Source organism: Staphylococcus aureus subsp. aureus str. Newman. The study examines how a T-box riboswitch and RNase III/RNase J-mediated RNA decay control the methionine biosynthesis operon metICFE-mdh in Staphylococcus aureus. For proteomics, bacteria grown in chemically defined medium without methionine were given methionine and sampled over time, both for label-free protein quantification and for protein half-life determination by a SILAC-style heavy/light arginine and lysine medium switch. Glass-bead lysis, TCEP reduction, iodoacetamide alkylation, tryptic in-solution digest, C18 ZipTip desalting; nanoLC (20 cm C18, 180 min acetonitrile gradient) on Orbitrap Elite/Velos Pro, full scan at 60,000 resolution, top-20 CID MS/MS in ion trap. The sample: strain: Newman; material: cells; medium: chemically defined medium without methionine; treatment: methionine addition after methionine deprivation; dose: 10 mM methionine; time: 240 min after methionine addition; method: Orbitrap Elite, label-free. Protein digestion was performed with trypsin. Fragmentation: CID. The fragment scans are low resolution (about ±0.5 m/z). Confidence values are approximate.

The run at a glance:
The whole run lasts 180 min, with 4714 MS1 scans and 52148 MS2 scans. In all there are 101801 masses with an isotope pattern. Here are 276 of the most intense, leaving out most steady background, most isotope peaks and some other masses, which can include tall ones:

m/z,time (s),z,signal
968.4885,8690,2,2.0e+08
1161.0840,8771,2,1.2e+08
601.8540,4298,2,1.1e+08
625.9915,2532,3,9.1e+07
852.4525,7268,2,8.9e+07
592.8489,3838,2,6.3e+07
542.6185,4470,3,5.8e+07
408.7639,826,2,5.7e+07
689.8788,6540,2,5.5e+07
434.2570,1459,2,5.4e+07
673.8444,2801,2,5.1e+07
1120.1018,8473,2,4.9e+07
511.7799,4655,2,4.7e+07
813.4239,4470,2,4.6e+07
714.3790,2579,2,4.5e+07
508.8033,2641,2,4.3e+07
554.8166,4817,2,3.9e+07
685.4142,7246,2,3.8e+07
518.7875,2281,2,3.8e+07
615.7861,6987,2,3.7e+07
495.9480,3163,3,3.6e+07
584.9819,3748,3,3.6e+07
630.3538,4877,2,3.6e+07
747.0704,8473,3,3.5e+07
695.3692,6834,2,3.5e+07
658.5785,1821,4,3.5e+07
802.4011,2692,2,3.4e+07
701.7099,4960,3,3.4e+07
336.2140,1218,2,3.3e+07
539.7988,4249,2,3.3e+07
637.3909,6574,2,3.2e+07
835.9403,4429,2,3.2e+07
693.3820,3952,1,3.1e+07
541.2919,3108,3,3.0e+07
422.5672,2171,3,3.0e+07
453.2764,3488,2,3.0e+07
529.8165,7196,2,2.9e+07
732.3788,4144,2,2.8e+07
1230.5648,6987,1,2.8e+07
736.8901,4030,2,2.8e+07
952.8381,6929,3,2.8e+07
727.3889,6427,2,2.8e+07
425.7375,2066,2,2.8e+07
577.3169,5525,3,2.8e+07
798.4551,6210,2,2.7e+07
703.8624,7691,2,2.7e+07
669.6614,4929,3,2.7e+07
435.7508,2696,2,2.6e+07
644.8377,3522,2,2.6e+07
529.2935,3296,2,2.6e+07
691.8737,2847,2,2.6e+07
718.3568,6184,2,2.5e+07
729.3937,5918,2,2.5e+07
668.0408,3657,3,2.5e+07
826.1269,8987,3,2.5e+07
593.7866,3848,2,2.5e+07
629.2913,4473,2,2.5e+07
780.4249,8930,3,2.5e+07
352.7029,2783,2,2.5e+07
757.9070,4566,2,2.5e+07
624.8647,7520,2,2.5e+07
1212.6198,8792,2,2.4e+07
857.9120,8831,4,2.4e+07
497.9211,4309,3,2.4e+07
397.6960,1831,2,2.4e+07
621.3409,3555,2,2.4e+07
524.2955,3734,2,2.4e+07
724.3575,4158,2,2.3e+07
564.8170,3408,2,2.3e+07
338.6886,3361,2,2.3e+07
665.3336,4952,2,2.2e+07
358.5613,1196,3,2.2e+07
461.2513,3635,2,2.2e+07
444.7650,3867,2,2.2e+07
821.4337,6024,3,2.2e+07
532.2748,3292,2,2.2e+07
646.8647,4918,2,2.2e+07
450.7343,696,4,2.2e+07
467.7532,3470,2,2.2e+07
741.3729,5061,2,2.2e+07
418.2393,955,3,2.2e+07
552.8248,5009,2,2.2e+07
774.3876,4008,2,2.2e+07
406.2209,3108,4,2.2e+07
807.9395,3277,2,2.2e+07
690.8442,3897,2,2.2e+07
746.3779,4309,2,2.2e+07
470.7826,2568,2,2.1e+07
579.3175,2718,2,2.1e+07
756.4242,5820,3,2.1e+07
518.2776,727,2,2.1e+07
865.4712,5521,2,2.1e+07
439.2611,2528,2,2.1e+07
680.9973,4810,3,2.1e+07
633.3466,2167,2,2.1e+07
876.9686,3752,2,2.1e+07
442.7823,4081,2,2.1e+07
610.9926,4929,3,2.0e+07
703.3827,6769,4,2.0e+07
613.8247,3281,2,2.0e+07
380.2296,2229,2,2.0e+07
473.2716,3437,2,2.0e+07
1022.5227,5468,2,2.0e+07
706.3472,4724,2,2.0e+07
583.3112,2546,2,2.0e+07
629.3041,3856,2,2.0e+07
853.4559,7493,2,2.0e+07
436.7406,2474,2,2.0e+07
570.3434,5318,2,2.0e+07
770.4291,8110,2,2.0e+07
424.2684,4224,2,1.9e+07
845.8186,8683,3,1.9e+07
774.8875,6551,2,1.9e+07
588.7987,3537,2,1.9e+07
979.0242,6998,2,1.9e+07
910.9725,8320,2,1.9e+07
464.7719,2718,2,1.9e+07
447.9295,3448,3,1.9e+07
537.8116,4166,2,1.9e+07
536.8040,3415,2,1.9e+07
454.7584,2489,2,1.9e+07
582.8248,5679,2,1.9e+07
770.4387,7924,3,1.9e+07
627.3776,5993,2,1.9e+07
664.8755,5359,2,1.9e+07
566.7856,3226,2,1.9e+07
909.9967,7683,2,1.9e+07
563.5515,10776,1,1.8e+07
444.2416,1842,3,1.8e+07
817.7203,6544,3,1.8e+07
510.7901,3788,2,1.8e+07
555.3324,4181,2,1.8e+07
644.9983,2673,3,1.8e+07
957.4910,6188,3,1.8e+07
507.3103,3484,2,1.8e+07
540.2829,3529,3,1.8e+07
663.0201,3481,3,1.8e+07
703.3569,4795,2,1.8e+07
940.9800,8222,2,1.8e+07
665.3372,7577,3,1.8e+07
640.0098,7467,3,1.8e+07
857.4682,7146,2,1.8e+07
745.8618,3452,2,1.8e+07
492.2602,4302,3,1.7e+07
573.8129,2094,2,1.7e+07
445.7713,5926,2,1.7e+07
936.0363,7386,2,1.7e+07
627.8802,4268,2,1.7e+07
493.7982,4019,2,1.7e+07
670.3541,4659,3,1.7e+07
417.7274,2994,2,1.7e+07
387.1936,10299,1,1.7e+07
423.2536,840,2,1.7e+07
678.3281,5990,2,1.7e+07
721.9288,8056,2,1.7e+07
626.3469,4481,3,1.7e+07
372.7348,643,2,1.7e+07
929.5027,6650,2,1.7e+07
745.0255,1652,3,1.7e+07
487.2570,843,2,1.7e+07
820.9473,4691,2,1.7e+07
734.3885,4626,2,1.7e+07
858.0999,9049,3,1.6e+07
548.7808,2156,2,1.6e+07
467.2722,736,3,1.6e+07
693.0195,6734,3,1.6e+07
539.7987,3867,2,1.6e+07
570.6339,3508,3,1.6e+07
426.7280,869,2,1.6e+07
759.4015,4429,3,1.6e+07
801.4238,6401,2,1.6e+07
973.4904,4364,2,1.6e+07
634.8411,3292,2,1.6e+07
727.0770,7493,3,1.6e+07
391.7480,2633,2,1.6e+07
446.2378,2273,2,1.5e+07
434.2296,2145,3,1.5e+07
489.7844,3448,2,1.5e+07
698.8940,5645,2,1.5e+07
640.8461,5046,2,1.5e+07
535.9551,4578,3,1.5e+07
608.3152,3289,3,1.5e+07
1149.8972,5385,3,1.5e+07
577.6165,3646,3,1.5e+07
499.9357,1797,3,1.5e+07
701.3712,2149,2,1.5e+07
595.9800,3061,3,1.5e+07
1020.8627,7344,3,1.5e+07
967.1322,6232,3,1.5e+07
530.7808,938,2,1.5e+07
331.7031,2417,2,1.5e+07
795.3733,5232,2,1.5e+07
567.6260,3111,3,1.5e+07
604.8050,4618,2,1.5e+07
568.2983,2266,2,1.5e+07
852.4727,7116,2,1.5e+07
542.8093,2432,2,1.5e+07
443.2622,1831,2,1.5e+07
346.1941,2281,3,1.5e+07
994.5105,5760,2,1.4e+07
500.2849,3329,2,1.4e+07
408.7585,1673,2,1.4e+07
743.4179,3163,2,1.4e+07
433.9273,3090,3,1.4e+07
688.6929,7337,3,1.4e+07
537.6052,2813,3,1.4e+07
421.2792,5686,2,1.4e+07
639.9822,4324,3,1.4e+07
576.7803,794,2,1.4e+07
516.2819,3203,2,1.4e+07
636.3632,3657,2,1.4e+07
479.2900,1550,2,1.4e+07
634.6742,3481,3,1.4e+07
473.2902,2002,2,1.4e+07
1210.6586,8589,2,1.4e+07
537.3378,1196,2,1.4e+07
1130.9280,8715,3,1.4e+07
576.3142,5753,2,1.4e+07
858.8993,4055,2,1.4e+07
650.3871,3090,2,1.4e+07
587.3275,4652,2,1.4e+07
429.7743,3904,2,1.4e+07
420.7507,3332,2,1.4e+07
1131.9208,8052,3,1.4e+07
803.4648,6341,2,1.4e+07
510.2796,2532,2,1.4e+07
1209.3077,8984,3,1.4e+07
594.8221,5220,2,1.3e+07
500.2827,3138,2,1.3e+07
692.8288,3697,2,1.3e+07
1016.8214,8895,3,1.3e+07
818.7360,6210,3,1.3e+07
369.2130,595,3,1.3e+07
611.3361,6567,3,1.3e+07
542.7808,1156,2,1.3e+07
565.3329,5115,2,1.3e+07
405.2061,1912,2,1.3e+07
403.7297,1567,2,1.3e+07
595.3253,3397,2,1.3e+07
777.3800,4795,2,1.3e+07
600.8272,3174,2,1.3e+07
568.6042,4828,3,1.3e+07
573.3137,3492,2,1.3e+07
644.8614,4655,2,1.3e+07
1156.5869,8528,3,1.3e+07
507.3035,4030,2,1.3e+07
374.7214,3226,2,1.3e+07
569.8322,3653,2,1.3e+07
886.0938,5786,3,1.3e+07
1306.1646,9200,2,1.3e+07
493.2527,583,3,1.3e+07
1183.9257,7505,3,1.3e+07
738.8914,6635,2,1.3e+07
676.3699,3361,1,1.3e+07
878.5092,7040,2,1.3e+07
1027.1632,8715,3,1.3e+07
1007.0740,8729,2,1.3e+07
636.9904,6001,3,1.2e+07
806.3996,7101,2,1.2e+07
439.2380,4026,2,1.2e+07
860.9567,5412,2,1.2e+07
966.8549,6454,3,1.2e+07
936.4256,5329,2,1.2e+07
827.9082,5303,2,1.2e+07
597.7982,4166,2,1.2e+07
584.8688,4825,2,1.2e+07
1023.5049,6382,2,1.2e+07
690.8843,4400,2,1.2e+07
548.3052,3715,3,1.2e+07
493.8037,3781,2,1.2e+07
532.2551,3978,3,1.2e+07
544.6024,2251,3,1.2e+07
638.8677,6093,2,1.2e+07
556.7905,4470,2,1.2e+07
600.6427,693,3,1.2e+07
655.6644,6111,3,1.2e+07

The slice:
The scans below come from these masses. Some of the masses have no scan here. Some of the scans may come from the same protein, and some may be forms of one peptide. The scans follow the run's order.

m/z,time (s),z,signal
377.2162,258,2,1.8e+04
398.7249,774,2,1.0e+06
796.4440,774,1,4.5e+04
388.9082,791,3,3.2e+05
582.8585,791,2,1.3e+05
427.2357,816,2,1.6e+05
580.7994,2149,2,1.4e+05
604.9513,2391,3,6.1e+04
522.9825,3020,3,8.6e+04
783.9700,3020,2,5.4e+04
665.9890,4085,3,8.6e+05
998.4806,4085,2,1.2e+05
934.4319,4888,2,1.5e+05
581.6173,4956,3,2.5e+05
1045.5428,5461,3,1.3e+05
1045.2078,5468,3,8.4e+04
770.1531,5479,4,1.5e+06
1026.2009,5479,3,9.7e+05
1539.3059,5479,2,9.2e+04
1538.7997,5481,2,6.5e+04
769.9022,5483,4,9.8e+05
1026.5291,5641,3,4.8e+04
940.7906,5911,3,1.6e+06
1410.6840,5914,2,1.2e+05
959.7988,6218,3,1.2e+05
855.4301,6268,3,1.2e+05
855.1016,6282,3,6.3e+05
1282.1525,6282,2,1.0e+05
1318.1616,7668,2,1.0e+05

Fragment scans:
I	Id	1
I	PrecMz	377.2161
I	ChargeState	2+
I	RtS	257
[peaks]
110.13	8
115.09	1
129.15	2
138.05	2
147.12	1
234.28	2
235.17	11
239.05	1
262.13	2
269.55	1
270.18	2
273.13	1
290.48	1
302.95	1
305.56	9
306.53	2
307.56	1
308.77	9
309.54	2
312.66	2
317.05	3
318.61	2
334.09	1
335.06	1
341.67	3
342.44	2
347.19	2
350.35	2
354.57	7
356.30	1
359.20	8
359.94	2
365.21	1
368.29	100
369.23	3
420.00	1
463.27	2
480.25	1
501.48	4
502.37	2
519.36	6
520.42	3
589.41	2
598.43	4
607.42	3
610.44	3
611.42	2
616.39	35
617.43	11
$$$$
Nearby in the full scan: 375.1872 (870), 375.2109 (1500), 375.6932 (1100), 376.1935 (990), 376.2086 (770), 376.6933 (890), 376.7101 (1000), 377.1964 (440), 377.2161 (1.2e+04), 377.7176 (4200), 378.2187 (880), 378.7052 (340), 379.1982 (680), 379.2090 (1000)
Fragment annotation: 129.15 y1-H2O | 234.28 y2 | 235.17 b2 | 308.77 y6++ | 368.29 precursor-H2O++ | 501.48 y5-H2O | 519.36 y5 | 520.42 b5 | 589.41 b6-H2O | 598.43 y6-H2O | 607.42 b6 | 616.39 y6 | 617.43 y6 iso1
Top candidate: HPTIASK - high

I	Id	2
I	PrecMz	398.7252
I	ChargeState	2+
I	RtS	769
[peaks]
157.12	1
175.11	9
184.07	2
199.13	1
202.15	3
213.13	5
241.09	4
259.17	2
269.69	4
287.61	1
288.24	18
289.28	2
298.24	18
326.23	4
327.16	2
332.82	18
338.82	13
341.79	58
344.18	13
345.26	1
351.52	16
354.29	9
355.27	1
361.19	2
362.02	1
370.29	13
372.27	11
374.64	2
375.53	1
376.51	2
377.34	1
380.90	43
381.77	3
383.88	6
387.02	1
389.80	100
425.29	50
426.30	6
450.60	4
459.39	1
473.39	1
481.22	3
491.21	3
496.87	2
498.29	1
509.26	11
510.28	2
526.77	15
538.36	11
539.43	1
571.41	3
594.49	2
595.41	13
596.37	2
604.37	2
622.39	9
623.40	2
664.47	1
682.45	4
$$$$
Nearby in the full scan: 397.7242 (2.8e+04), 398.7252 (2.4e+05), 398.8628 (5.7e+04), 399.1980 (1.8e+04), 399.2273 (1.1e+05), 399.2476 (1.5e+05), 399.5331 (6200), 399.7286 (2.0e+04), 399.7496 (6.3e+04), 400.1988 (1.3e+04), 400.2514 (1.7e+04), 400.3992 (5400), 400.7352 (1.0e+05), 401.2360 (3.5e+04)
Fragment annotation: 175.11 y1 | 184.07 b3-H2O | 202.15 b3 | 241.09 b4-H2O | 269.69 y4++ | 288.24 y2 | 298.24 y5++ | 332.82 y6-H2O++ | 341.79 y6++ | 344.18 a5 | 354.29 b5-H2O | 355.27 b5-H2O iso1 | 370.29 y7++ | 372.27 b5 | 389.80 precursor-H2O++ | 425.29 y3 | 426.30 y3 iso1 | 491.21 b6-H2O | 509.26 b6 | 510.28 b6 iso1 | 538.36 y4 | 539.43 y4 iso1 | 595.41 y5 | 596.37 y5 iso1 | 622.39 b7 | 623.40 b7 iso1 | 682.45 y6
Top candidate: GGSGLHLR - high

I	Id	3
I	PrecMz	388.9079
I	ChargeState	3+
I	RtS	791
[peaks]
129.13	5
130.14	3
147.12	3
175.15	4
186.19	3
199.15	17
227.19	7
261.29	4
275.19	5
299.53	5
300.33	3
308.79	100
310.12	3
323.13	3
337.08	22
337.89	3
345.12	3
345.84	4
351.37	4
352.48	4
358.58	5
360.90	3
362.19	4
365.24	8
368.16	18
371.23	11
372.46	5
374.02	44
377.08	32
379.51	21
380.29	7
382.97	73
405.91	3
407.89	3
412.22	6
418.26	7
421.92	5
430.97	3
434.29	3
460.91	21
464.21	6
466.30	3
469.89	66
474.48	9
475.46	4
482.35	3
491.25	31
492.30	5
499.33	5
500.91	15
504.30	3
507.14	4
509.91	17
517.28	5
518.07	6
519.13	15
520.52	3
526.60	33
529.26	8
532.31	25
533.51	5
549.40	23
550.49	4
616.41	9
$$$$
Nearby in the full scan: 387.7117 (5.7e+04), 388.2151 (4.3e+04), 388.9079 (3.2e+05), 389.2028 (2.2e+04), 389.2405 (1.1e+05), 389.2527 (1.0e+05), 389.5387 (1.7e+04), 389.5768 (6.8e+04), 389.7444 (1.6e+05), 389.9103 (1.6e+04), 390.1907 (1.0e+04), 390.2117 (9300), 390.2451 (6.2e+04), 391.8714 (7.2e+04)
Fragment annotation: 129.13 y1-H2O | 147.12 y1 | 199.15 a2 | 227.19 b2 | 308.79 y6++ | 374.02 b6++ | 377.08 y7++ | 382.97 precursor-H2O+++ | 412.22 b3 | 418.26 y4 | 460.91 y8-H2O++ | 469.89 y8++ | 500.91 b9-H2O++ | 509.91 b9++ | 526.60 y9++ | 532.31 b4-NH3 | 533.51 b4-NH3 iso1 | 549.40 b4 | 550.49 b4 iso1 | 616.41 y6
Top candidate: LLK(cam)HPTIASK - medium; LLKH(cam)PTIASK - very low
Localization is not certain.

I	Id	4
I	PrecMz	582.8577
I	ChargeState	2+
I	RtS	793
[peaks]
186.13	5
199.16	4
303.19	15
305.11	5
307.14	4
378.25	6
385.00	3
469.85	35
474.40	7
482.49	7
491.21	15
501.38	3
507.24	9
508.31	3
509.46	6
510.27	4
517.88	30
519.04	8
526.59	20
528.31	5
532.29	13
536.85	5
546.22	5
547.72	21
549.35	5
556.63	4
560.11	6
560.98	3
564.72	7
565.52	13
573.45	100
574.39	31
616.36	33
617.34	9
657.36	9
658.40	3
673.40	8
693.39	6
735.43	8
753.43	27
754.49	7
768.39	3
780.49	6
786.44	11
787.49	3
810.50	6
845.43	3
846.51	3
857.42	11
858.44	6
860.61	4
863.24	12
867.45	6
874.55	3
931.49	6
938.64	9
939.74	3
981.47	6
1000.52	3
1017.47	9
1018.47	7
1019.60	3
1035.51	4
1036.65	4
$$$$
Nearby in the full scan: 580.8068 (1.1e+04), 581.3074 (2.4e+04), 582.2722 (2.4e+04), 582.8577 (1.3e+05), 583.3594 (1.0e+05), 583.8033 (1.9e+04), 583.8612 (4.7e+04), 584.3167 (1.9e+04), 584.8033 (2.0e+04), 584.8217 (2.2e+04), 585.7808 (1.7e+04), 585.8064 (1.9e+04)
Fragment annotation: 199.16 a2 | 305.11 y3 | 469.85 y8++ | 501.38 y5-H2O | 526.59 y9++ | 532.29 b4-NH3 | 549.35 b4 | 573.45 precursor-H2O++ | 616.36 y6 | 617.34 y6 iso1 | 735.43 y7-H2O | 753.43 y7 | 754.49 y7 iso1 | 860.61 b7 | 931.49 b8 | 938.64 y8 | 939.74 y8 iso1 | 1000.52 b9-H2O
Top candidate: LLK(cam)HPTIASK - medium; LLKH(cam)PTIASK - very low
Localization is not certain.

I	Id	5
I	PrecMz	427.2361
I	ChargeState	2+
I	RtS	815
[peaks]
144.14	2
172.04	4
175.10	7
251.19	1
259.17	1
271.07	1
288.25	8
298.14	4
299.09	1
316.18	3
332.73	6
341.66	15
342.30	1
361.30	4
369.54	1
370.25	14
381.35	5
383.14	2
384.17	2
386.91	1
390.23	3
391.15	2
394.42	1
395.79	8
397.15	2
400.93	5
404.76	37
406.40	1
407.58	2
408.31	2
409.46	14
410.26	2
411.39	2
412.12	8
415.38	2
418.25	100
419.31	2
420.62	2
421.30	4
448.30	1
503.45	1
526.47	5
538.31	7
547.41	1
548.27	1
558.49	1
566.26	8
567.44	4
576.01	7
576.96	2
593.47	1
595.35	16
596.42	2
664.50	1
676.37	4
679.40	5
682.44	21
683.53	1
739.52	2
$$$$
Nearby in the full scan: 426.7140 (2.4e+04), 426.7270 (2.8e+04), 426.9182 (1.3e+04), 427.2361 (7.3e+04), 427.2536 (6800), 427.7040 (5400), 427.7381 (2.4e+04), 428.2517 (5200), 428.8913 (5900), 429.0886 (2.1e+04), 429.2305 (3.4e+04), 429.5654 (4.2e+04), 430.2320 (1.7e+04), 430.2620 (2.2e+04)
Against scan 2, this peptide measures about 57.02 Da heavier. The peaks in common include scan 2's y1, y2, y5, y6, y6++ and y7++. Shifted by that mass: scan 2's b6 to 566.26, b7 to 679.40.
Fragment annotation: 144.14 a2 | 172.04 b2 | 175.10 y1 | 288.25 y2 | 316.18 b4 | 341.66 y6++ | 370.25 y7++ | 408.31 y3-NH3 | 418.25 precursor-H2O++ | 566.26 b6 | 595.35 y5 | 596.42 y5 iso1 | 679.40 b7 | 682.44 y6 | 683.53 y6 iso1
Top candidate: (cam)-GGSGLHLR - fairly high

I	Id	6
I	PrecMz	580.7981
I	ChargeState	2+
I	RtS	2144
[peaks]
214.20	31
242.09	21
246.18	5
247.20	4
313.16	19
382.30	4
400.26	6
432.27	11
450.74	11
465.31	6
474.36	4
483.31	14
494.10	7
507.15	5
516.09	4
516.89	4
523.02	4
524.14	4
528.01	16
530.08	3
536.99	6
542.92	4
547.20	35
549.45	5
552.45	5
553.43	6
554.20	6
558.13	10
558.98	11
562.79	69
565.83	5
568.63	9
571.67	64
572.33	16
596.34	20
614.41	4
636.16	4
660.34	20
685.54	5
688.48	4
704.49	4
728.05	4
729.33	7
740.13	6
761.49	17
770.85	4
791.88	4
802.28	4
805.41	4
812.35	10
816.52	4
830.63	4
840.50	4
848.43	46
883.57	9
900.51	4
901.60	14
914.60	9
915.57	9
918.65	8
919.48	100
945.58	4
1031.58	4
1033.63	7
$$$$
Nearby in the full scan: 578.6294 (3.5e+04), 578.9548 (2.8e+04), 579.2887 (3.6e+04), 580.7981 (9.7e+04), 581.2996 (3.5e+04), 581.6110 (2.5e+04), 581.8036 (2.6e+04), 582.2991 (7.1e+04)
Fragment annotation: 214.20 a2 | 242.09 b2 | 246.18 y2 | 313.16 b3 | 382.30 b4-H2O | 400.26 b4 | 432.27 y4 | 483.31 b5-H2O | 516.89 y10++ | 547.20 y5 | 571.67 precursor-H2O++ | 596.34 b6-H2O | 614.41 b6 | 660.34 y6 | 729.33 b7 | 761.49 y7 | 848.43 y8 | 919.48 y9
Top candidate: (cam)-AIASTIDGEAR - medium

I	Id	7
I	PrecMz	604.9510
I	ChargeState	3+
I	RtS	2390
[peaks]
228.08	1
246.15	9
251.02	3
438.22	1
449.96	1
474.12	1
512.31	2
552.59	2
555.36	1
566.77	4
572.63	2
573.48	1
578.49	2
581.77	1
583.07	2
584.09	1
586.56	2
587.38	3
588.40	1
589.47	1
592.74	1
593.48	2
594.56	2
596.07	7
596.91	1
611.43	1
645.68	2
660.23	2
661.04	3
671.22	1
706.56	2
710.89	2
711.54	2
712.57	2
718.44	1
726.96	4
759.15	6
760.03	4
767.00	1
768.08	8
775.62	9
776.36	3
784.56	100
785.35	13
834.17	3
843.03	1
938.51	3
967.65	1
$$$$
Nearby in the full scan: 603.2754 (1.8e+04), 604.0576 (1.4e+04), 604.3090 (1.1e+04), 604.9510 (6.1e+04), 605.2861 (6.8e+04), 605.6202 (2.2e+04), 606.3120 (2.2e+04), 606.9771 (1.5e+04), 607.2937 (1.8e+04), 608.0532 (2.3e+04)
Fragment annotation: 246.15 y2 | 566.77 y14+++ | 710.89 y12++ | 712.57 y6 | 726.96 b12++ | 759.15 y13-H2O++ | 768.08 y13++ | 775.62 b13-H2O++ | 784.56 b13++ | 834.17 b14++ | 938.51 b8
Top candidate: DYNTSKNDYTHIDVK - high

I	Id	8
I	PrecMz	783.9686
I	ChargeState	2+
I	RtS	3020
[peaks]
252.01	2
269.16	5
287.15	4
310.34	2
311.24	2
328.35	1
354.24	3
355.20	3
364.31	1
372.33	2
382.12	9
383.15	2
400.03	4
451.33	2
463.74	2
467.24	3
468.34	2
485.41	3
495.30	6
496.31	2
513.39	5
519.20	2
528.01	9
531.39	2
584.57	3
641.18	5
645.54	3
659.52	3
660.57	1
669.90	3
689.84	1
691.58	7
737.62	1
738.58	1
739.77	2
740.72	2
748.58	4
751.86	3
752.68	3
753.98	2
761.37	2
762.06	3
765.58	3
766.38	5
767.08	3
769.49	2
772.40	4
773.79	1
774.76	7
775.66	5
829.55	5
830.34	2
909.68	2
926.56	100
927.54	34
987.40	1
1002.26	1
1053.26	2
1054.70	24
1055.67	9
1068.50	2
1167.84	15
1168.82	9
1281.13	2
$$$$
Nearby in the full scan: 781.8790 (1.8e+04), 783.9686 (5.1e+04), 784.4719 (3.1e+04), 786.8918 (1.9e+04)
Fragment annotation: 269.16 b3-H2O | 287.15 b3 | 382.12 b4-H2O | 463.74 y9++ | 485.41 a5 | 495.30 b5-H2O | 528.01 y10++ | 584.57 y11++ | 659.52 y6 | 660.57 y6 iso1 | 691.58 y13++ | 748.58 y14++ | 772.40 y7 | 829.55 y8 | 926.56 y9 | 927.54 y9 iso1 | 1054.70 y10 | 1055.67 y10 iso1 | 1167.84 y11 | 1168.82 y11 iso1
Top candidate: ANTIIKPGLQASVVR - high

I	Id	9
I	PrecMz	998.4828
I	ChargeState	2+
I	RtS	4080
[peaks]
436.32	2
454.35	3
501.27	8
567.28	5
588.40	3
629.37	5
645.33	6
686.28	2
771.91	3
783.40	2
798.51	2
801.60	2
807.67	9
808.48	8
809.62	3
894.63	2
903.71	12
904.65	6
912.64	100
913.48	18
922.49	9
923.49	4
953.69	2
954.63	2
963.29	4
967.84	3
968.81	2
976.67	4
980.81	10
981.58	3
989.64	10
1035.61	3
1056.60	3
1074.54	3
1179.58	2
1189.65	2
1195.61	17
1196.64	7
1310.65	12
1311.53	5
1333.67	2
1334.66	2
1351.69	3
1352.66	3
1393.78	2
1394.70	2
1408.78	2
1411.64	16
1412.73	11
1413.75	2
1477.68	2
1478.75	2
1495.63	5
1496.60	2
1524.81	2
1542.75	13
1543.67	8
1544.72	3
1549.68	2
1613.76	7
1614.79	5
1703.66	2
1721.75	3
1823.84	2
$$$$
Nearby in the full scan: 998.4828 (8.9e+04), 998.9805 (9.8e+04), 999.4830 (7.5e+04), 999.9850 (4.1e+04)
Fragment annotation: 436.32 b5-H2O | 454.35 b5 | 501.27 y4 | 567.28 b6-H2O | 588.40 y5 | 645.33 y6 | 686.28 b7 | 771.91 y13++ | 783.40 b8-H2O | 807.67 y14++ | 808.48 y7 | 809.62 y7 iso1 | 903.71 y16-H2O++ | 912.64 y16++ | 922.49 y8 | 923.49 y8 iso1 | 989.64 precursor-H2O++ | 1035.61 y9 | 1056.60 b10-H2O | 1074.54 b10 | 1195.61 y10 | 1196.64 y10 iso1 | 1310.65 y11 | 1311.53 y11 iso1 | 1333.67 b12-H2O | 1351.69 b12 | 1352.66 b12 iso1 | 1393.78 y12-H2O | 1394.70 y12-NH3 | 1408.78 b13 | 1411.64 y12 | 1412.73 y12 iso1 | 1477.68 b14-H2O | 1495.63 b14 | 1496.60 b14 iso1 | 1542.75 y13 | 1543.67 y13 iso1 | 1613.76 y14 | 1614.79 y14 iso1 | 1721.75 b16 | 1823.84 y16
Top candidate: ATPLAMTDC(cam)LNYGSPEKK - high

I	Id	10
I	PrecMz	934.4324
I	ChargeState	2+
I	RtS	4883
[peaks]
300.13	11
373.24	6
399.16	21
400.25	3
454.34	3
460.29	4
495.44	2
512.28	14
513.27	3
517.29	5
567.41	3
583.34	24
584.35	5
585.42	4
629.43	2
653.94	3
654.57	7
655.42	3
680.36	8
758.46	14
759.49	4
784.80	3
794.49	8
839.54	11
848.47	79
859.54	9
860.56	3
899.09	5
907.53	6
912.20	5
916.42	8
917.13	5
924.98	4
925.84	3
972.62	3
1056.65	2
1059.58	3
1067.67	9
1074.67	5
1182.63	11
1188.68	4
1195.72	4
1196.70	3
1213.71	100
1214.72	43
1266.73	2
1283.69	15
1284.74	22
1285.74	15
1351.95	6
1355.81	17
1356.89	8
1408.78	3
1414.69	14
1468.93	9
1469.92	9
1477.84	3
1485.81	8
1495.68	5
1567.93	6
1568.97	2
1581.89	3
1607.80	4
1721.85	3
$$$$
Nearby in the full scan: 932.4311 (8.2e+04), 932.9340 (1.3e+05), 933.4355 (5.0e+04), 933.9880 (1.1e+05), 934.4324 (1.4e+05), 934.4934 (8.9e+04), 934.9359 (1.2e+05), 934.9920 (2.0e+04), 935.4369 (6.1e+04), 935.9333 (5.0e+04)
Relative to scan 9, the neutral mass is about 128.10 Da lighter. The peaks in common include that scan's b5, b10, b13, b14 and b16. Shifted by that mass: that scan's y4 to 373.24 (y3 here), y5 to 460.29 (y4 here), y6 to 517.29 (y5 here), y7 to 680.36 (y6 here), y8 to 794.49 (y7 here).
Fragment annotation: 373.24 y3 | 454.34 b5 | 460.29 y4 | 517.29 y5 | 567.41 b6-H2O | 585.42 b6 | 680.36 y6 | 794.49 y7 | 839.54 y15-H2O++ | 848.47 y15++ | 899.09 y16++ | 907.53 y8 | 1056.65 b10-H2O | 1067.67 y9 | 1074.67 b10 | 1182.63 y10 | 1188.68 b11 | 1266.73 y11-NH3 | 1283.69 y11 | 1408.78 b13 | 1414.69 y12 | 1477.84 b14-H2O | 1485.81 y13 | 1495.68 b14 | 1581.89 y14-NH3 | 1721.85 b16
Top candidate: ATPLAMTDC(cam)LNYGSPEK - high

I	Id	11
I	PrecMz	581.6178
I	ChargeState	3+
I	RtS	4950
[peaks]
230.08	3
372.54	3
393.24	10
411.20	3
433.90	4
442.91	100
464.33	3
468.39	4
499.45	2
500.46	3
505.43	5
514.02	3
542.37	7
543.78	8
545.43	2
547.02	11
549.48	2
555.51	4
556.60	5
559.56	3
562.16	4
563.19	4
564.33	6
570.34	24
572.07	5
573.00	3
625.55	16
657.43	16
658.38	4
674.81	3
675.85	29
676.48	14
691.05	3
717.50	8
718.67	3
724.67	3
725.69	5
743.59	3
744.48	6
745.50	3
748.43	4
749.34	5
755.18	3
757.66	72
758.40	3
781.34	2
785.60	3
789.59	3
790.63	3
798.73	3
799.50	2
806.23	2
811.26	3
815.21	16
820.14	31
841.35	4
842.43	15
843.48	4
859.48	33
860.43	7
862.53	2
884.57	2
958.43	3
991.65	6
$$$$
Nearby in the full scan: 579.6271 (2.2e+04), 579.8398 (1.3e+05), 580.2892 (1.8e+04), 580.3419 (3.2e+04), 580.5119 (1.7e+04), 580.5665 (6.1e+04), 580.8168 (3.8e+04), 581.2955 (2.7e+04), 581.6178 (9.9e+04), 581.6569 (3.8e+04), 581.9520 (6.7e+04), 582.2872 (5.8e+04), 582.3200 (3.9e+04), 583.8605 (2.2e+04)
Fragment annotation: 230.08 b2 | 393.24 b3 | 442.91 y7++ | 500.46 y8++ | 542.37 y4 | 543.78 b9++ or y13+++ | 625.55 y10++ | 657.43 y5 | 658.38 y5 iso1 | 675.85 y11++ | 744.48 b6 | 745.50 b6 iso1 | 757.66 y12++ | 785.60 y6 | 815.21 y13++ | 842.43 b7-NH3 | 843.48 b7-NH3 iso1 | 859.48 b7 | 860.43 b7 iso1 | 884.57 y7 | 958.43 b8
Top candidate: NDYTHIDVKDTFFK - high

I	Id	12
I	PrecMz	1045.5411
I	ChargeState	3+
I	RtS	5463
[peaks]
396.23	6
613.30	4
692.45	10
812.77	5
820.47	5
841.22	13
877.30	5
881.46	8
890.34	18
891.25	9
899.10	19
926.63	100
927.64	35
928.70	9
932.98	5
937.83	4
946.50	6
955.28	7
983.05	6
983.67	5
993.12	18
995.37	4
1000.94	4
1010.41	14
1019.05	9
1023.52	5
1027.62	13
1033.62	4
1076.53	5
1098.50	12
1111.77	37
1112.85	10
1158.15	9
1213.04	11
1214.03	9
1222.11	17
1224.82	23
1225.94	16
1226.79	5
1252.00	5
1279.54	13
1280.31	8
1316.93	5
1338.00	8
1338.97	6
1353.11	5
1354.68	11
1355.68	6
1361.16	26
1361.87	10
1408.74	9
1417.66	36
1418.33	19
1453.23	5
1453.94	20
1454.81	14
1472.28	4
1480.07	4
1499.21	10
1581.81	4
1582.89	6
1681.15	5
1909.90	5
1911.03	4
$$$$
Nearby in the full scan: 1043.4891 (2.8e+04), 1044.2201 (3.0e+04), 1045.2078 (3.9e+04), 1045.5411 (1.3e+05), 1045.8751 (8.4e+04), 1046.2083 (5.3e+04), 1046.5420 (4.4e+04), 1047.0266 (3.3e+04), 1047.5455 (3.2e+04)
Fragment annotation: 396.23 b3-H2O | 692.45 b5 | 820.47 b6 | 899.10 b15++ | 926.63 y9 | 927.64 y9 iso1 | 955.28 y18++ | 983.67 b7 | 1010.41 y19-H2O++ | 1019.05 y19++ | 1098.50 b8 | 1158.15 y21++ | 1222.11 y22++ | 1354.68 b10 | 1355.68 b10 iso1 | 1361.16 y24++ | 1417.66 y25++ | 1453.94 b11 | 1454.81 b11 iso1 | 1499.21 y26++ | 1581.81 b13 | 1909.90 b16 | 1911.03 b16 iso1
Top candidate: HYLYDQYDQQVGANTIIK(cm)PGLQASVVR - medium

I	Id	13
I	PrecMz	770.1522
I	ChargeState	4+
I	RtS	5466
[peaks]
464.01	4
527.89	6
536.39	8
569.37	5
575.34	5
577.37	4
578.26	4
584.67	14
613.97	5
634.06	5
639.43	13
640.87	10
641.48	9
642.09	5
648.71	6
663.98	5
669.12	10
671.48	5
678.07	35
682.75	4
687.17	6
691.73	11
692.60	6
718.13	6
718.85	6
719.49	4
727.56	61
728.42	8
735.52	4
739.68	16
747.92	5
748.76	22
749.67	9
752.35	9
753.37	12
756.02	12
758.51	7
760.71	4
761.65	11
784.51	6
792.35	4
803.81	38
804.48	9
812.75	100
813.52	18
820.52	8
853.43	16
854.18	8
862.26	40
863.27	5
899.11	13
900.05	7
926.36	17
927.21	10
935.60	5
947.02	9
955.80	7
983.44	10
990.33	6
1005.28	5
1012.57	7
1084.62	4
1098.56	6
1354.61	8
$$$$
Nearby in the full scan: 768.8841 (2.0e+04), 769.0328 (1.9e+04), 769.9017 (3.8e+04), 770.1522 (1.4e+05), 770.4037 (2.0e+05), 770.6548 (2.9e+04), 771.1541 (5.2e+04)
Fragment annotation: 527.89 y10++ | 577.37 b4 | 584.67 y11++ | 640.87 y12++ | 678.07 b10++ | 691.73 y13++ | 727.56 b11++ | 739.68 y14-H2O++ | 748.76 y14++ | 753.37 y21+++ | 756.02 b12++ | 812.75 y16++ | 820.52 b6 | 862.26 y17++ | 899.11 b15++ | 983.44 b7 | 990.33 y19++ | 1098.56 b8 | 1354.61 b10
Top candidate: HYLYDQYDQQVGANTIIKPGLQASVVR at M+1 - low; HYLYDQYDQQVGAN(deam)TIIKPGLQASVVR - very low

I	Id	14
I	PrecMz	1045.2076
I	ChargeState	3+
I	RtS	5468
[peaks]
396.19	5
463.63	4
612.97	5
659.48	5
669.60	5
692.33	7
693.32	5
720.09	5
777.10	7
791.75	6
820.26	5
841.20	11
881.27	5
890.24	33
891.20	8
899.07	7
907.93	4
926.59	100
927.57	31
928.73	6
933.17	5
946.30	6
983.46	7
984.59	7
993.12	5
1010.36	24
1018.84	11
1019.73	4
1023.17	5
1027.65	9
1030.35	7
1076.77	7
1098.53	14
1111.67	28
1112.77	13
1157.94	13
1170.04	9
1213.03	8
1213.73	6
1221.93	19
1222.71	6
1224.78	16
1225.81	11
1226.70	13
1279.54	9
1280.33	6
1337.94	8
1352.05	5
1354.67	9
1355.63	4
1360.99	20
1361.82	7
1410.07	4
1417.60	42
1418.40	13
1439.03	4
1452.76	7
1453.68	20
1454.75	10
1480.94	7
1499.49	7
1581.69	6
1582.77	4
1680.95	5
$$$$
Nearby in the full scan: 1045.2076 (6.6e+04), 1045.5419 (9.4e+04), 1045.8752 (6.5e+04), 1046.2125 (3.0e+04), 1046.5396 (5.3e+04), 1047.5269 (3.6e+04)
Fragment annotation: 396.19 b3-H2O | 612.97 y11++ | 659.48 y6 | 669.60 y12++ | 692.33 b5 | 720.09 y13++ | 777.10 y14++ | 841.20 y16++ | 890.24 y17++ or b15-H2O++ | 899.07 b15++ | 926.59 y9 | 927.57 y9 iso1 | 983.46 b7 | 1018.84 y19++ | 1098.53 b8 | 1111.67 y10 | 1112.77 y10 iso1 | 1157.94 y21++ | 1213.03 y22-H2O++ or y22-NH3++ | 1221.93 y22++ | 1224.78 y11 | 1225.81 y11 iso1 | 1226.70 b9 | 1279.54 y23++ | 1354.67 b10 | 1355.63 b10 iso1 | 1360.99 y24++ | 1417.60 y25++ | 1439.03 y13 | 1453.68 b11 | 1454.75 b11 iso1 | 1581.69 b13 | 1582.77 b13 iso1 | 1680.95 y16
Top candidate: HYLYDQYDQQVGANTIIK(cam)PGLQASVVR - fairly high

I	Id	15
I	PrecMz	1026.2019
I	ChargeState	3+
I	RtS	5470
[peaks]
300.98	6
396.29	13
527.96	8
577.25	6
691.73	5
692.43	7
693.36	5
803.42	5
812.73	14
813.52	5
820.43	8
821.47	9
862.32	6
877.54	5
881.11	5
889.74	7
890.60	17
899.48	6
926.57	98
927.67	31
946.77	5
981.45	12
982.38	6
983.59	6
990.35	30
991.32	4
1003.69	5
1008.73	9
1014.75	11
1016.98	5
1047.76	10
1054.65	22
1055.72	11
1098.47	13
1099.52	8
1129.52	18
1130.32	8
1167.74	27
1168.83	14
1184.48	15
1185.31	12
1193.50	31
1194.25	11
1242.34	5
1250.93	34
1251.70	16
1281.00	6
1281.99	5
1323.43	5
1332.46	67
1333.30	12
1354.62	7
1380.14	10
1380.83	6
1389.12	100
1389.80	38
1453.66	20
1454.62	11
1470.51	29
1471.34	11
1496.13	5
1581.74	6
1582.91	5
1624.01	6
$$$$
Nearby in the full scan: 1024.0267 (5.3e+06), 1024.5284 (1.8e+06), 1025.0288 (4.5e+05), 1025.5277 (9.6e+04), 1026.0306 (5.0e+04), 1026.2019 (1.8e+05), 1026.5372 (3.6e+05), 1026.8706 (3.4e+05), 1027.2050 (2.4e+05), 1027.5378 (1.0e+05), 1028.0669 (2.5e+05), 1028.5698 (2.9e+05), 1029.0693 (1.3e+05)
Against scan 14, this peptide measures about 57.02 Da lighter. Shared peaks include scan 14's b5, b7, b8, b10, b11, b13 and y9. Shifted by that mass, divided by the ion's charge: that scan's y10 to 1054.65, y11 to 1167.74, y13++ to 691.73, y16 to 1624.01, y16++ to 812.73.
Fragment annotation: 396.29 b3-H2O | 527.96 y10++ | 577.25 b4 | 691.73 y13++ | 692.43 b5 | 812.73 y16++ | 820.43 b6 | 862.32 y17++ | 926.57 y9 | 927.67 y9 iso1 | 983.59 b7 | 990.35 y19++ | 1047.76 y20++ | 1054.65 y10 | 1055.72 y10 iso1 | 1098.47 b8 | 1099.52 b8 iso1 | 1129.52 y21++ | 1167.74 y11 | 1168.83 y11 iso1 | 1193.50 y22++ | 1250.93 y23++ | 1281.00 y12 | 1281.99 y12 iso1 | 1323.43 y24-H2O++ | 1332.46 y24++ | 1354.62 b10 | 1389.12 y25++ | 1453.66 b11 | 1454.62 b11 iso1 | 1470.51 y26++ | 1581.74 b13 | 1582.91 b13 iso1 | 1624.01 y16
Top candidate: HYLYDQYDQQVGANTIIKPGLQASVVR - high

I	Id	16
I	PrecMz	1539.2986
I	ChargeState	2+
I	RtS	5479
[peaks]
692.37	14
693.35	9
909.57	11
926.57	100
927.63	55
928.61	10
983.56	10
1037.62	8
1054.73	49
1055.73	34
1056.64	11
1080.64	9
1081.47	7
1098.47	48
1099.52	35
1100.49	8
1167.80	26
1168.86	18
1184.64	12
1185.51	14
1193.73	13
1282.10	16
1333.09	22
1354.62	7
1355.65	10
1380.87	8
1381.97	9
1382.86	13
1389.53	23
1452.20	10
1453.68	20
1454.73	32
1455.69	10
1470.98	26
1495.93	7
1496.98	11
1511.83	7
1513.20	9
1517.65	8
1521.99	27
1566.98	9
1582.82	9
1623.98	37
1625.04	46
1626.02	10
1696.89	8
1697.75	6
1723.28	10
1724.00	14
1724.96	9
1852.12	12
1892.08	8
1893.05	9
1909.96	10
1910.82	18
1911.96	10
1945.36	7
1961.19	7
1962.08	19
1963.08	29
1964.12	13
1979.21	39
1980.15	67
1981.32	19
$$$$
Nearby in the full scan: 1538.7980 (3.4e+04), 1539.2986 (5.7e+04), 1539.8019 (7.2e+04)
Fragment annotation: 692.37 b5 | 909.57 y9-NH3 | 926.57 y9 | 927.63 y9 iso1 | 983.56 b7 | 1037.62 y10-NH3 | 1054.73 y10 | 1055.73 y10 iso1 | 1098.47 b8 | 1099.52 b8 iso1 | 1167.80 y11 | 1168.86 y11 iso1 | 1193.73 y22++ | 1355.65 b10 | 1381.97 y13 | 1389.53 y25++ | 1454.73 b11 | 1455.69 b11 iso1 | 1470.98 y26++ | 1495.93 y14 | 1511.83 b12 | 1566.98 y15 | 1582.82 b13 | 1623.98 y16 | 1625.04 y16 iso1 | 1696.89 b14 | 1697.75 b14 iso1 | 1852.12 y18 | 1910.82 b16 | 1911.96 b16 iso1 | 1963.08 y19-NH3 | 1964.12 y19-NH3 iso1 | 1980.15 y19 | 1981.32 y19 iso1
Top candidate: HYLYDQYDQQ(deam)VGANTIIKPGLQASVVR - low; HYLYDQYDQQVGAN(deam)TIIKPGLQASVVR - very low; HYLYDQYDQQVGANTIIKPGLQ(deam)ASVVR - very low; HYLYDQYDQ(deam)QVGANTIIKPGLQASVVR - very low

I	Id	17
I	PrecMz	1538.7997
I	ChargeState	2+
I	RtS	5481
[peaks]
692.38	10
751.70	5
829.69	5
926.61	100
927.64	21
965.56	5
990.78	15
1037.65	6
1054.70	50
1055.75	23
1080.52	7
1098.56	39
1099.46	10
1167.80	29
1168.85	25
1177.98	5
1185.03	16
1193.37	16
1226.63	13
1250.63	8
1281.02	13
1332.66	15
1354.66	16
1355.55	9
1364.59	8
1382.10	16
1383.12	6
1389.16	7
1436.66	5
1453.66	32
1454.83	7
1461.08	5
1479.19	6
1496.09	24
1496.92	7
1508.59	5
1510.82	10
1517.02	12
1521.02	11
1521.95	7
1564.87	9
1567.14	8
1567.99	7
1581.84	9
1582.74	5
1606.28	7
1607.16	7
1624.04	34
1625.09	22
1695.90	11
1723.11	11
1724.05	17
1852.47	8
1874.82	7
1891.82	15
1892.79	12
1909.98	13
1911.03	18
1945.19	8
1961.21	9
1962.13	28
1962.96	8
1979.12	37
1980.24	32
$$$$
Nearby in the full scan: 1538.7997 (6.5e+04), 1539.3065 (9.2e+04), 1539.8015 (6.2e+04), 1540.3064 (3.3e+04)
Same neutral mass as scan 15, in a different charge state and at about the same time. The peaks in common include scan 15's b11, b13, y9, y10, y11, y12, y16 and y22++.
Fragment annotation: 692.38 b5 | 829.69 y8 | 926.61 y9 | 927.64 y9 iso1 | 965.56 b7-H2O | 1037.65 y10-NH3 | 1054.70 y10 | 1055.75 y10 iso1 | 1080.52 b8-H2O | 1098.56 b8 | 1099.46 b8 iso1 | 1167.80 y11 | 1168.85 y11 iso1 | 1193.37 y22++ | 1226.63 b9 | 1281.02 y12 | 1354.66 b10 | 1355.55 b10 iso1 | 1382.10 y13 | 1383.12 y13 iso1 | 1436.66 b11-NH3 | 1453.66 b11 | 1454.83 b11 iso1 | 1496.09 y14 | 1496.92 y14 iso1 | 1510.82 b12 | 1567.14 y15 | 1567.99 y15 iso1 | 1581.84 b13 | 1582.74 b13 iso1 | 1624.04 y16 | 1625.09 y16 iso1 | 1695.90 b14 | 1723.11 y17 | 1909.98 b16 | 1911.03 b16 iso1 | 1961.21 y19-H2O | 1962.13 y19-NH3 | 1962.96 y19-NH3 iso1 | 1979.12 y19 | 1980.24 y19 iso1
Top candidate: HYLYDQYDQQVGANTIIKPGLQASVVR - high

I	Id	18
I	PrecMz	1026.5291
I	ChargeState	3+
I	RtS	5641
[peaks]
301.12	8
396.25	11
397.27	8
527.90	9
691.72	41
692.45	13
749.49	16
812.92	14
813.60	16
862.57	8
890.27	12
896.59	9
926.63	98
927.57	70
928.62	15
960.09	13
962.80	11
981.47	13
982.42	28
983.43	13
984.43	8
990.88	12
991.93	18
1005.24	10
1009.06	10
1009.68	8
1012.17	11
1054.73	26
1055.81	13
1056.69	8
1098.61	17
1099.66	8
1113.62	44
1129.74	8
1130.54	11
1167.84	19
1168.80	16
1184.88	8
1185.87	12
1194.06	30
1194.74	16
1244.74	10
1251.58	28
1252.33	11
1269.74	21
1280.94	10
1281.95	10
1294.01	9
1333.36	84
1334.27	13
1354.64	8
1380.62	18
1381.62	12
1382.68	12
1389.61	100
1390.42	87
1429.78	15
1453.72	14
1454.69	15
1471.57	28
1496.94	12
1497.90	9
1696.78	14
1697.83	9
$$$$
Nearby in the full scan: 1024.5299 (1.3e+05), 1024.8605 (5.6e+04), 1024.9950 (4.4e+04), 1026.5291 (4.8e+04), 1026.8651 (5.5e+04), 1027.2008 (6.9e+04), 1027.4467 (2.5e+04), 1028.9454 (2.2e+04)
Against scan 17, this peptide measures about 0.98 Da heavier. The peaks in common include that scan's b5, b8, b10, b11, y9, y10, y11 and y12.
Fragment annotation: 301.12 b2 | 396.25 b3-H2O | 527.90 y10++ | 691.72 y13++ | 692.45 b5 | 812.92 y16++ | 862.57 y17++ | 926.63 y9 | 927.57 y9 iso1 | 990.88 y19++ | 1054.73 y10 | 1055.81 y10 iso1 | 1098.61 b8 | 1099.66 b8 iso1 | 1129.74 y21++ | 1167.84 y11 | 1168.80 y11 iso1 | 1184.88 y22-H2O++ | 1194.06 y22++ | 1251.58 y23++ | 1280.94 y12 | 1354.64 b10 | 1389.61 y25++ | 1453.72 b11 | 1454.69 b11 iso1 | 1496.94 y14 | 1497.90 y14 iso1 | 1696.78 b14 | 1697.83 b14 iso1
Top candidate: HYLYDQYDQQVGAN(deam)TIIKPGLQASVVR - fairly high; HYLYDQYDQQVGANTIIKPGLQ(deam)ASVVR - very low
Localization is not certain.

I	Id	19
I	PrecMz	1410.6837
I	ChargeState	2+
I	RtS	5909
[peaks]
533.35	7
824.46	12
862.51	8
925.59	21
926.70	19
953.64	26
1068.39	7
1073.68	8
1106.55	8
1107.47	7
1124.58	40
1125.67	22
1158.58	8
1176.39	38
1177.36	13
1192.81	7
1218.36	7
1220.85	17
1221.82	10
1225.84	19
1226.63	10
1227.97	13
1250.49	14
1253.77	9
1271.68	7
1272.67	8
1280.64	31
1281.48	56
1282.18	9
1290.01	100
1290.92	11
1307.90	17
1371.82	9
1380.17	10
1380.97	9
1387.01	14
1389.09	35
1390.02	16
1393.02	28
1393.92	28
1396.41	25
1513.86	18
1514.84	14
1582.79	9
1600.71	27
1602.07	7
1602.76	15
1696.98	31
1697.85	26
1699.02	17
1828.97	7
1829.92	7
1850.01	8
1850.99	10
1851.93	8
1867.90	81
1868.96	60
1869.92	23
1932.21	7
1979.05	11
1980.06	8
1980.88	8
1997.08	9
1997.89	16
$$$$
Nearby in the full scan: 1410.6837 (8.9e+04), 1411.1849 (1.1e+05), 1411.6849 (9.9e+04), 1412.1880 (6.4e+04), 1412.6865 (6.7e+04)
Fragment annotation: 533.35 y4 | 824.46 b7 | 862.51 y7 | 925.59 a8 | 953.64 b8 | 1068.39 y18-H2O++ | 1106.55 y9-H2O | 1124.58 y9 | 1125.67 y9 iso1 | 1176.39 y20++ | 1192.81 a11 | 1220.85 b11 | 1221.82 b11 iso1 | 1225.84 y21++ | 1253.77 y10 | 1290.01 y22++ | 1307.90 b12 | 1387.01 b13-H2O | 1513.86 y12 | 1514.84 y12 iso1 | 1582.79 y13-H2O | 1600.71 y13 | 1696.98 b15 | 1697.85 b15 iso1 | 1850.01 y16-H2O | 1850.99 y16-NH3 | 1851.93 y16-NH3 iso1 | 1867.90 y16 | 1868.96 y16 iso1 | 1979.05 y17-H2O | 1997.08 y17
Top candidate: LEQVPTREPGISPYEMMLSETQER - high

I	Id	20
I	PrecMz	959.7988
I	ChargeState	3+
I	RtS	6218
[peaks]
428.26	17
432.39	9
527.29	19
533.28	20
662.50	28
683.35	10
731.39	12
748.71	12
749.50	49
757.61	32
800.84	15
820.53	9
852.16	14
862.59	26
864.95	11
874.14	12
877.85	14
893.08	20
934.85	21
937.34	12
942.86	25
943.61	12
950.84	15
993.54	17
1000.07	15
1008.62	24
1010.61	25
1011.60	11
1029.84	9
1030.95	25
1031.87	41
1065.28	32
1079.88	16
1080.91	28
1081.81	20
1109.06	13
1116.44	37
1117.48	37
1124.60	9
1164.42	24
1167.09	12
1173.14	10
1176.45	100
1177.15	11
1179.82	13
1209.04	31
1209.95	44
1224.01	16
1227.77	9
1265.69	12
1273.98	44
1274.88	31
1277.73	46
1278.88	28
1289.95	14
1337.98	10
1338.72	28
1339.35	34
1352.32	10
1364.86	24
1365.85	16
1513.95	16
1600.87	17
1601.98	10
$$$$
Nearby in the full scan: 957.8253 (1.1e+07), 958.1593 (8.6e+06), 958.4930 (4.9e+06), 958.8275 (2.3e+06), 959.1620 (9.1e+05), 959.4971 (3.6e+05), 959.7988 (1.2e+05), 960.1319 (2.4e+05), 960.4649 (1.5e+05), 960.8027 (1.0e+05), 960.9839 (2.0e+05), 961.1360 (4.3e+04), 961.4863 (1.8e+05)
Compared with scan 19, this peptide measures about 57.02 Da heavier. The peaks in common include scan 19's y4, y7, y9, y13, y20++ and y22++. Shifted by that mass: scan 19's b8 to 1010.61, b11 to 1277.73, b12 to 1364.86.
Fragment annotation: 428.26 b3 | 432.39 y3 | 527.29 b4 | 533.28 y4 | 662.50 y5 | 731.39 b13++ or y6-H2O | 749.50 y6 | 757.61 y12++ | 800.84 y13++ | 862.59 y7 | 877.85 b15++ | 993.54 y8 | 1008.62 b17++ | 1010.61 b8 | 1011.60 b8 iso1 | 1065.28 b18++ | 1124.60 y9 | 1164.42 b20-H2O++ | 1173.14 b20++ | 1176.45 y20++ | 1224.01 b21++ | 1277.73 b11 | 1278.88 b11 iso1 | 1289.95 y22++ | 1352.32 b23++ | 1364.86 b12 | 1365.85 b12 iso1 | 1600.87 y13 | 1601.98 y13 iso1
Top candidate: (cam)-LEQVPTREPGISPYEMMLSETQER - low; LE(cam)QVPTREPGISPYEMMLSETQER - very low
Localization is not certain.

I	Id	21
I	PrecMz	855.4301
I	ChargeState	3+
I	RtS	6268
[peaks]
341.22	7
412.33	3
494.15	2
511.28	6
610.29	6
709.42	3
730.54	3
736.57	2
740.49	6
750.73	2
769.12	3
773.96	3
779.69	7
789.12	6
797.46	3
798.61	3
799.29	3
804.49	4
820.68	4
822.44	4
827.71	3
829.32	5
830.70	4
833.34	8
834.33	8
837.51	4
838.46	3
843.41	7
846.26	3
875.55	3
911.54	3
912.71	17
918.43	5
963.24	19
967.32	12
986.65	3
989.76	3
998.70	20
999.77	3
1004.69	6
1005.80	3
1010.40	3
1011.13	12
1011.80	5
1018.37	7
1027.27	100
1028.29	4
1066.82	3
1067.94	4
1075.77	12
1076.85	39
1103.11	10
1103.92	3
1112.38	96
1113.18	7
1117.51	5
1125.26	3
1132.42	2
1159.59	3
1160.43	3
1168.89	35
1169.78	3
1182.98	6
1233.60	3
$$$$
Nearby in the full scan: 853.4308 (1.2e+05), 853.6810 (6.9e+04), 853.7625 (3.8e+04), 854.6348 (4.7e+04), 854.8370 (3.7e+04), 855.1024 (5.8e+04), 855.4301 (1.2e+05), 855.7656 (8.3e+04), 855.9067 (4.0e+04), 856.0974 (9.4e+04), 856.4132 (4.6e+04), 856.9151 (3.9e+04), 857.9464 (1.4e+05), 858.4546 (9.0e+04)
Fragment annotation: 341.22 b3 | 412.33 b4 | 511.28 b5 | 740.49 b8 | 837.51 b9 | 912.71 y16++ | 963.24 y17++ | 998.70 y18++ | 1027.27 y19++ | 1076.85 y20++ | 1112.38 y21++ | 1168.89 y22++
Top candidate: NLIAVGATPLAMTDC(cam)LN(deam)YGSPEKK - medium

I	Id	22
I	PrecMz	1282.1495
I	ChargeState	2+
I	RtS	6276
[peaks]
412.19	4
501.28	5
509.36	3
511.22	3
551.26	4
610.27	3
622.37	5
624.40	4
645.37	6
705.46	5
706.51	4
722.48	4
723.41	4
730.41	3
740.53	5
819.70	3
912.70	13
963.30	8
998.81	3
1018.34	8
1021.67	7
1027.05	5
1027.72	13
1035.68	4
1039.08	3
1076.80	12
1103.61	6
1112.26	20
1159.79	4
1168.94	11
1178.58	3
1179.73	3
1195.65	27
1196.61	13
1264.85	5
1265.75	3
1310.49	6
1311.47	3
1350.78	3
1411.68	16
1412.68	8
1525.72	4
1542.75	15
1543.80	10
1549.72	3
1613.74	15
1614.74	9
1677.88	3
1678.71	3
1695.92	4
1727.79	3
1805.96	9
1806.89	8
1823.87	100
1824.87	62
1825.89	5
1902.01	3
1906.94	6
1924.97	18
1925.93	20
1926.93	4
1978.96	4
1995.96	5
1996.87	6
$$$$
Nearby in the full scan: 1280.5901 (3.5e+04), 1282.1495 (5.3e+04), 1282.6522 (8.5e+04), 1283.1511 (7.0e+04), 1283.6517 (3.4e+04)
Compared with scan 9, this peptide measures about 567.33 Da heavier. Recurring here: scan 9's y9, y10, y11, y12, y13, y14, y16 and y16++. Shifted by that mass: scan 9's b5 to 1021.67 (b11 here).
Fragment annotation: 412.19 b4 | 501.28 y4 | 511.22 b5 | 551.26 b6-NH3 | 622.37 b7-NH3 | 645.37 y6 | 722.48 b8-H2O | 723.41 b8-NH3 | 740.53 b8 | 912.70 y16++ | 1021.67 b11 | 1027.05 y19++ | 1035.68 y9 | 1076.80 y20++ | 1112.26 y21++ | 1168.94 y22++ | 1178.58 y10-NH3 | 1179.73 y10-NH3 iso1 | 1195.65 y10 | 1196.61 y10 iso1 | 1310.49 y11 | 1311.47 y11 iso1 | 1350.78 b14-H2O | 1411.68 y12 | 1412.68 y12 iso1 | 1525.72 y13-NH3 | 1542.75 y13 | 1543.80 y13 iso1 | 1613.74 y14 | 1614.74 y14 iso1 | 1805.96 y16-H2O | 1823.87 y16 | 1824.87 y16 iso1 | 1902.01 b18-NH3 | 1906.94 y17-H2O | 1924.97 y17 | 1925.93 y17 iso1 | 1978.96 y18-NH3 | 1995.96 y18 | 1996.87 y18 iso1
Top candidate: NLIAVGATPLAMTDC(cam)LNYGSPEKK - high

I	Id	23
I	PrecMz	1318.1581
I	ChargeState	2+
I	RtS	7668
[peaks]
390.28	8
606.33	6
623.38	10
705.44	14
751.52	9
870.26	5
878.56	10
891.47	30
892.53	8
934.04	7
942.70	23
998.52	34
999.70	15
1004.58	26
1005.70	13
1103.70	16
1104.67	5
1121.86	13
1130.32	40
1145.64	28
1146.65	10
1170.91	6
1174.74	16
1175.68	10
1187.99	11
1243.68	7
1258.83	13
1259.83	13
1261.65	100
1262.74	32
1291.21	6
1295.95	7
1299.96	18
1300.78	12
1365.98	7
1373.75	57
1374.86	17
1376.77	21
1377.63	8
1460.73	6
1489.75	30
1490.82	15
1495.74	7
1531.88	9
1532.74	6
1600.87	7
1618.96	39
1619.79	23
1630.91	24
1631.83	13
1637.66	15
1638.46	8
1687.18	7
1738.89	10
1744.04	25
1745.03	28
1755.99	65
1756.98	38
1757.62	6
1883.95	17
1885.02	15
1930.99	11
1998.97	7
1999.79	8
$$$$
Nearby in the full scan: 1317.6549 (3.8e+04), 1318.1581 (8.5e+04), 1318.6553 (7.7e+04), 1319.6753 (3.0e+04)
Fragment annotation: 390.28 y3 | 606.33 y5 | 705.44 y6 | 751.52 b6 | 878.56 y16++ | 891.47 y8 | 892.53 y8 iso1 | 942.70 y17++ | 998.52 b8-H2O | 999.70 b8-H2O iso1 | 1004.58 y9 | 1005.70 y9 iso1 | 1103.70 y10 | 1104.67 y10 iso1 | 1130.32 y20++ | 1145.64 b9 | 1146.65 b9 iso1 | 1174.74 y11 | 1175.68 y11 iso1 | 1187.99 y21++ | 1243.68 y12-H2O | 1258.83 b10 | 1261.65 y12 | 1262.74 y12 iso1 | 1373.75 b11 | 1374.86 b11 iso1 | 1376.77 y13 | 1377.63 y13 iso1 | 1460.73 b12 | 1489.75 y14 | 1490.82 y14 iso1 | 1531.88 b13 | 1532.74 b13 iso1 | 1600.87 y15-H2O | 1618.96 y15 | 1619.79 y15 iso1 | 1630.91 b14 | 1631.83 b14 iso1 | 1738.89 y16-NH3 | 1744.04 b15 | 1745.03 b15 iso1 | 1755.99 y16 | 1756.98 y16 iso1 | 1883.95 y17 | 1885.02 y17 iso1 | 1998.97 y18 | 1999.79 y18 iso1
Top candidate: FLDLFDKHELDSAVIGEVTDTNR at M+1 - high

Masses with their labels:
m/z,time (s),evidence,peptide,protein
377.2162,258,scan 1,HPTIASK,purL
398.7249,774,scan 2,GGSGLHLR,purL
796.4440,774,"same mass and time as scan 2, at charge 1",GGSGLHLR,purL
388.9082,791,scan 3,LLK(cam)HPTIASK (site uncertain),purL
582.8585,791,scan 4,LLK(cam)HPTIASK (uncertain),"purL, if the peptide is right"
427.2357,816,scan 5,(cam)-GGSGLHLR,purL
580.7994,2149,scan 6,(cam)-AIASTIDGEAR (uncertain),"purL, if the peptide is right"
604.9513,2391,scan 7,DYNTSKNDYTHIDVK,purL
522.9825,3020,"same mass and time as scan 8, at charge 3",ANTIIKPGLQASVVR,purL
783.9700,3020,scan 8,ANTIIKPGLQASVVR,purL
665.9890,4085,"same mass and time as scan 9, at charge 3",ATPLAMTDC(cam)LNYGSPEKK,purL
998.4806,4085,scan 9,ATPLAMTDC(cam)LNYGSPEKK,purL
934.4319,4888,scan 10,ATPLAMTDC(cam)LNYGSPEK,purL
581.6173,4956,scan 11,NDYTHIDVKDTFFK,purL
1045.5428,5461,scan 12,HYLYDQYDQQVGANTIIK(cm)PGLQASVVR (uncertain),"purL, if the peptide is right"
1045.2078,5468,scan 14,HYLYDQYDQQVGANTIIK(cam)PGLQASVVR,purL
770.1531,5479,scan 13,HYLYDQYDQQVGANTIIKPGLQASVVR at M+1 (modification uncertain),purL
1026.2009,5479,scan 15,HYLYDQYDQQVGANTIIKPGLQASVVR,purL
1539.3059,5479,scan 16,HYLYDQYDQQ(deam)VGANTIIKPGLQASVVR (uncertain),purL
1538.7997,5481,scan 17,HYLYDQYDQQVGANTIIKPGLQASVVR,purL
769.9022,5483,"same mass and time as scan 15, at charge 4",HYLYDQYDQQVGANTIIKPGLQASVVR,purL
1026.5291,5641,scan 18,HYLYDQYDQQVGAN(deam)TIIKPGLQASVVR (site uncertain),purL
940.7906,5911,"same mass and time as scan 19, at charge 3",LEQVPTREPGISPYEMMLSETQER,purL
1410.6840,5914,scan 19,LEQVPTREPGISPYEMMLSETQER,purL
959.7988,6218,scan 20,(cam)-LEQVPTREPGISPYEMMLSETQER (uncertain),"purL, if the peptide is right"
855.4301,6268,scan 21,NLIAVGATPLAMTDC(cam)LN(deam)YGSPEKK (uncertain),"purL, if the peptide is right"
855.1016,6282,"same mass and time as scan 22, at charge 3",NLIAVGATPLAMTDC(cam)LNYGSPEKK,purL
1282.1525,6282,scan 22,NLIAVGATPLAMTDC(cam)LNYGSPEKK,purL
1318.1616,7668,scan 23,FLDLFDKHELDSAVIGEVTDTNR at M+1,purL

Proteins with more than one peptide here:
- Scans 1, 2, 3, 5, 7, 8, 9, 10, 11, 13, 14, 15, 16, 17, 18, 19, 22 and 23: 12 peptides of Phosphoribosylformylglycinamidine synthase subunit PurL (purL, A6QFS7). These scans cover residues 290-321, 334-356, 389-445 and 482-505 of its 729 residues. Scans 4, 6, 12, 20 and 21 may belong here too.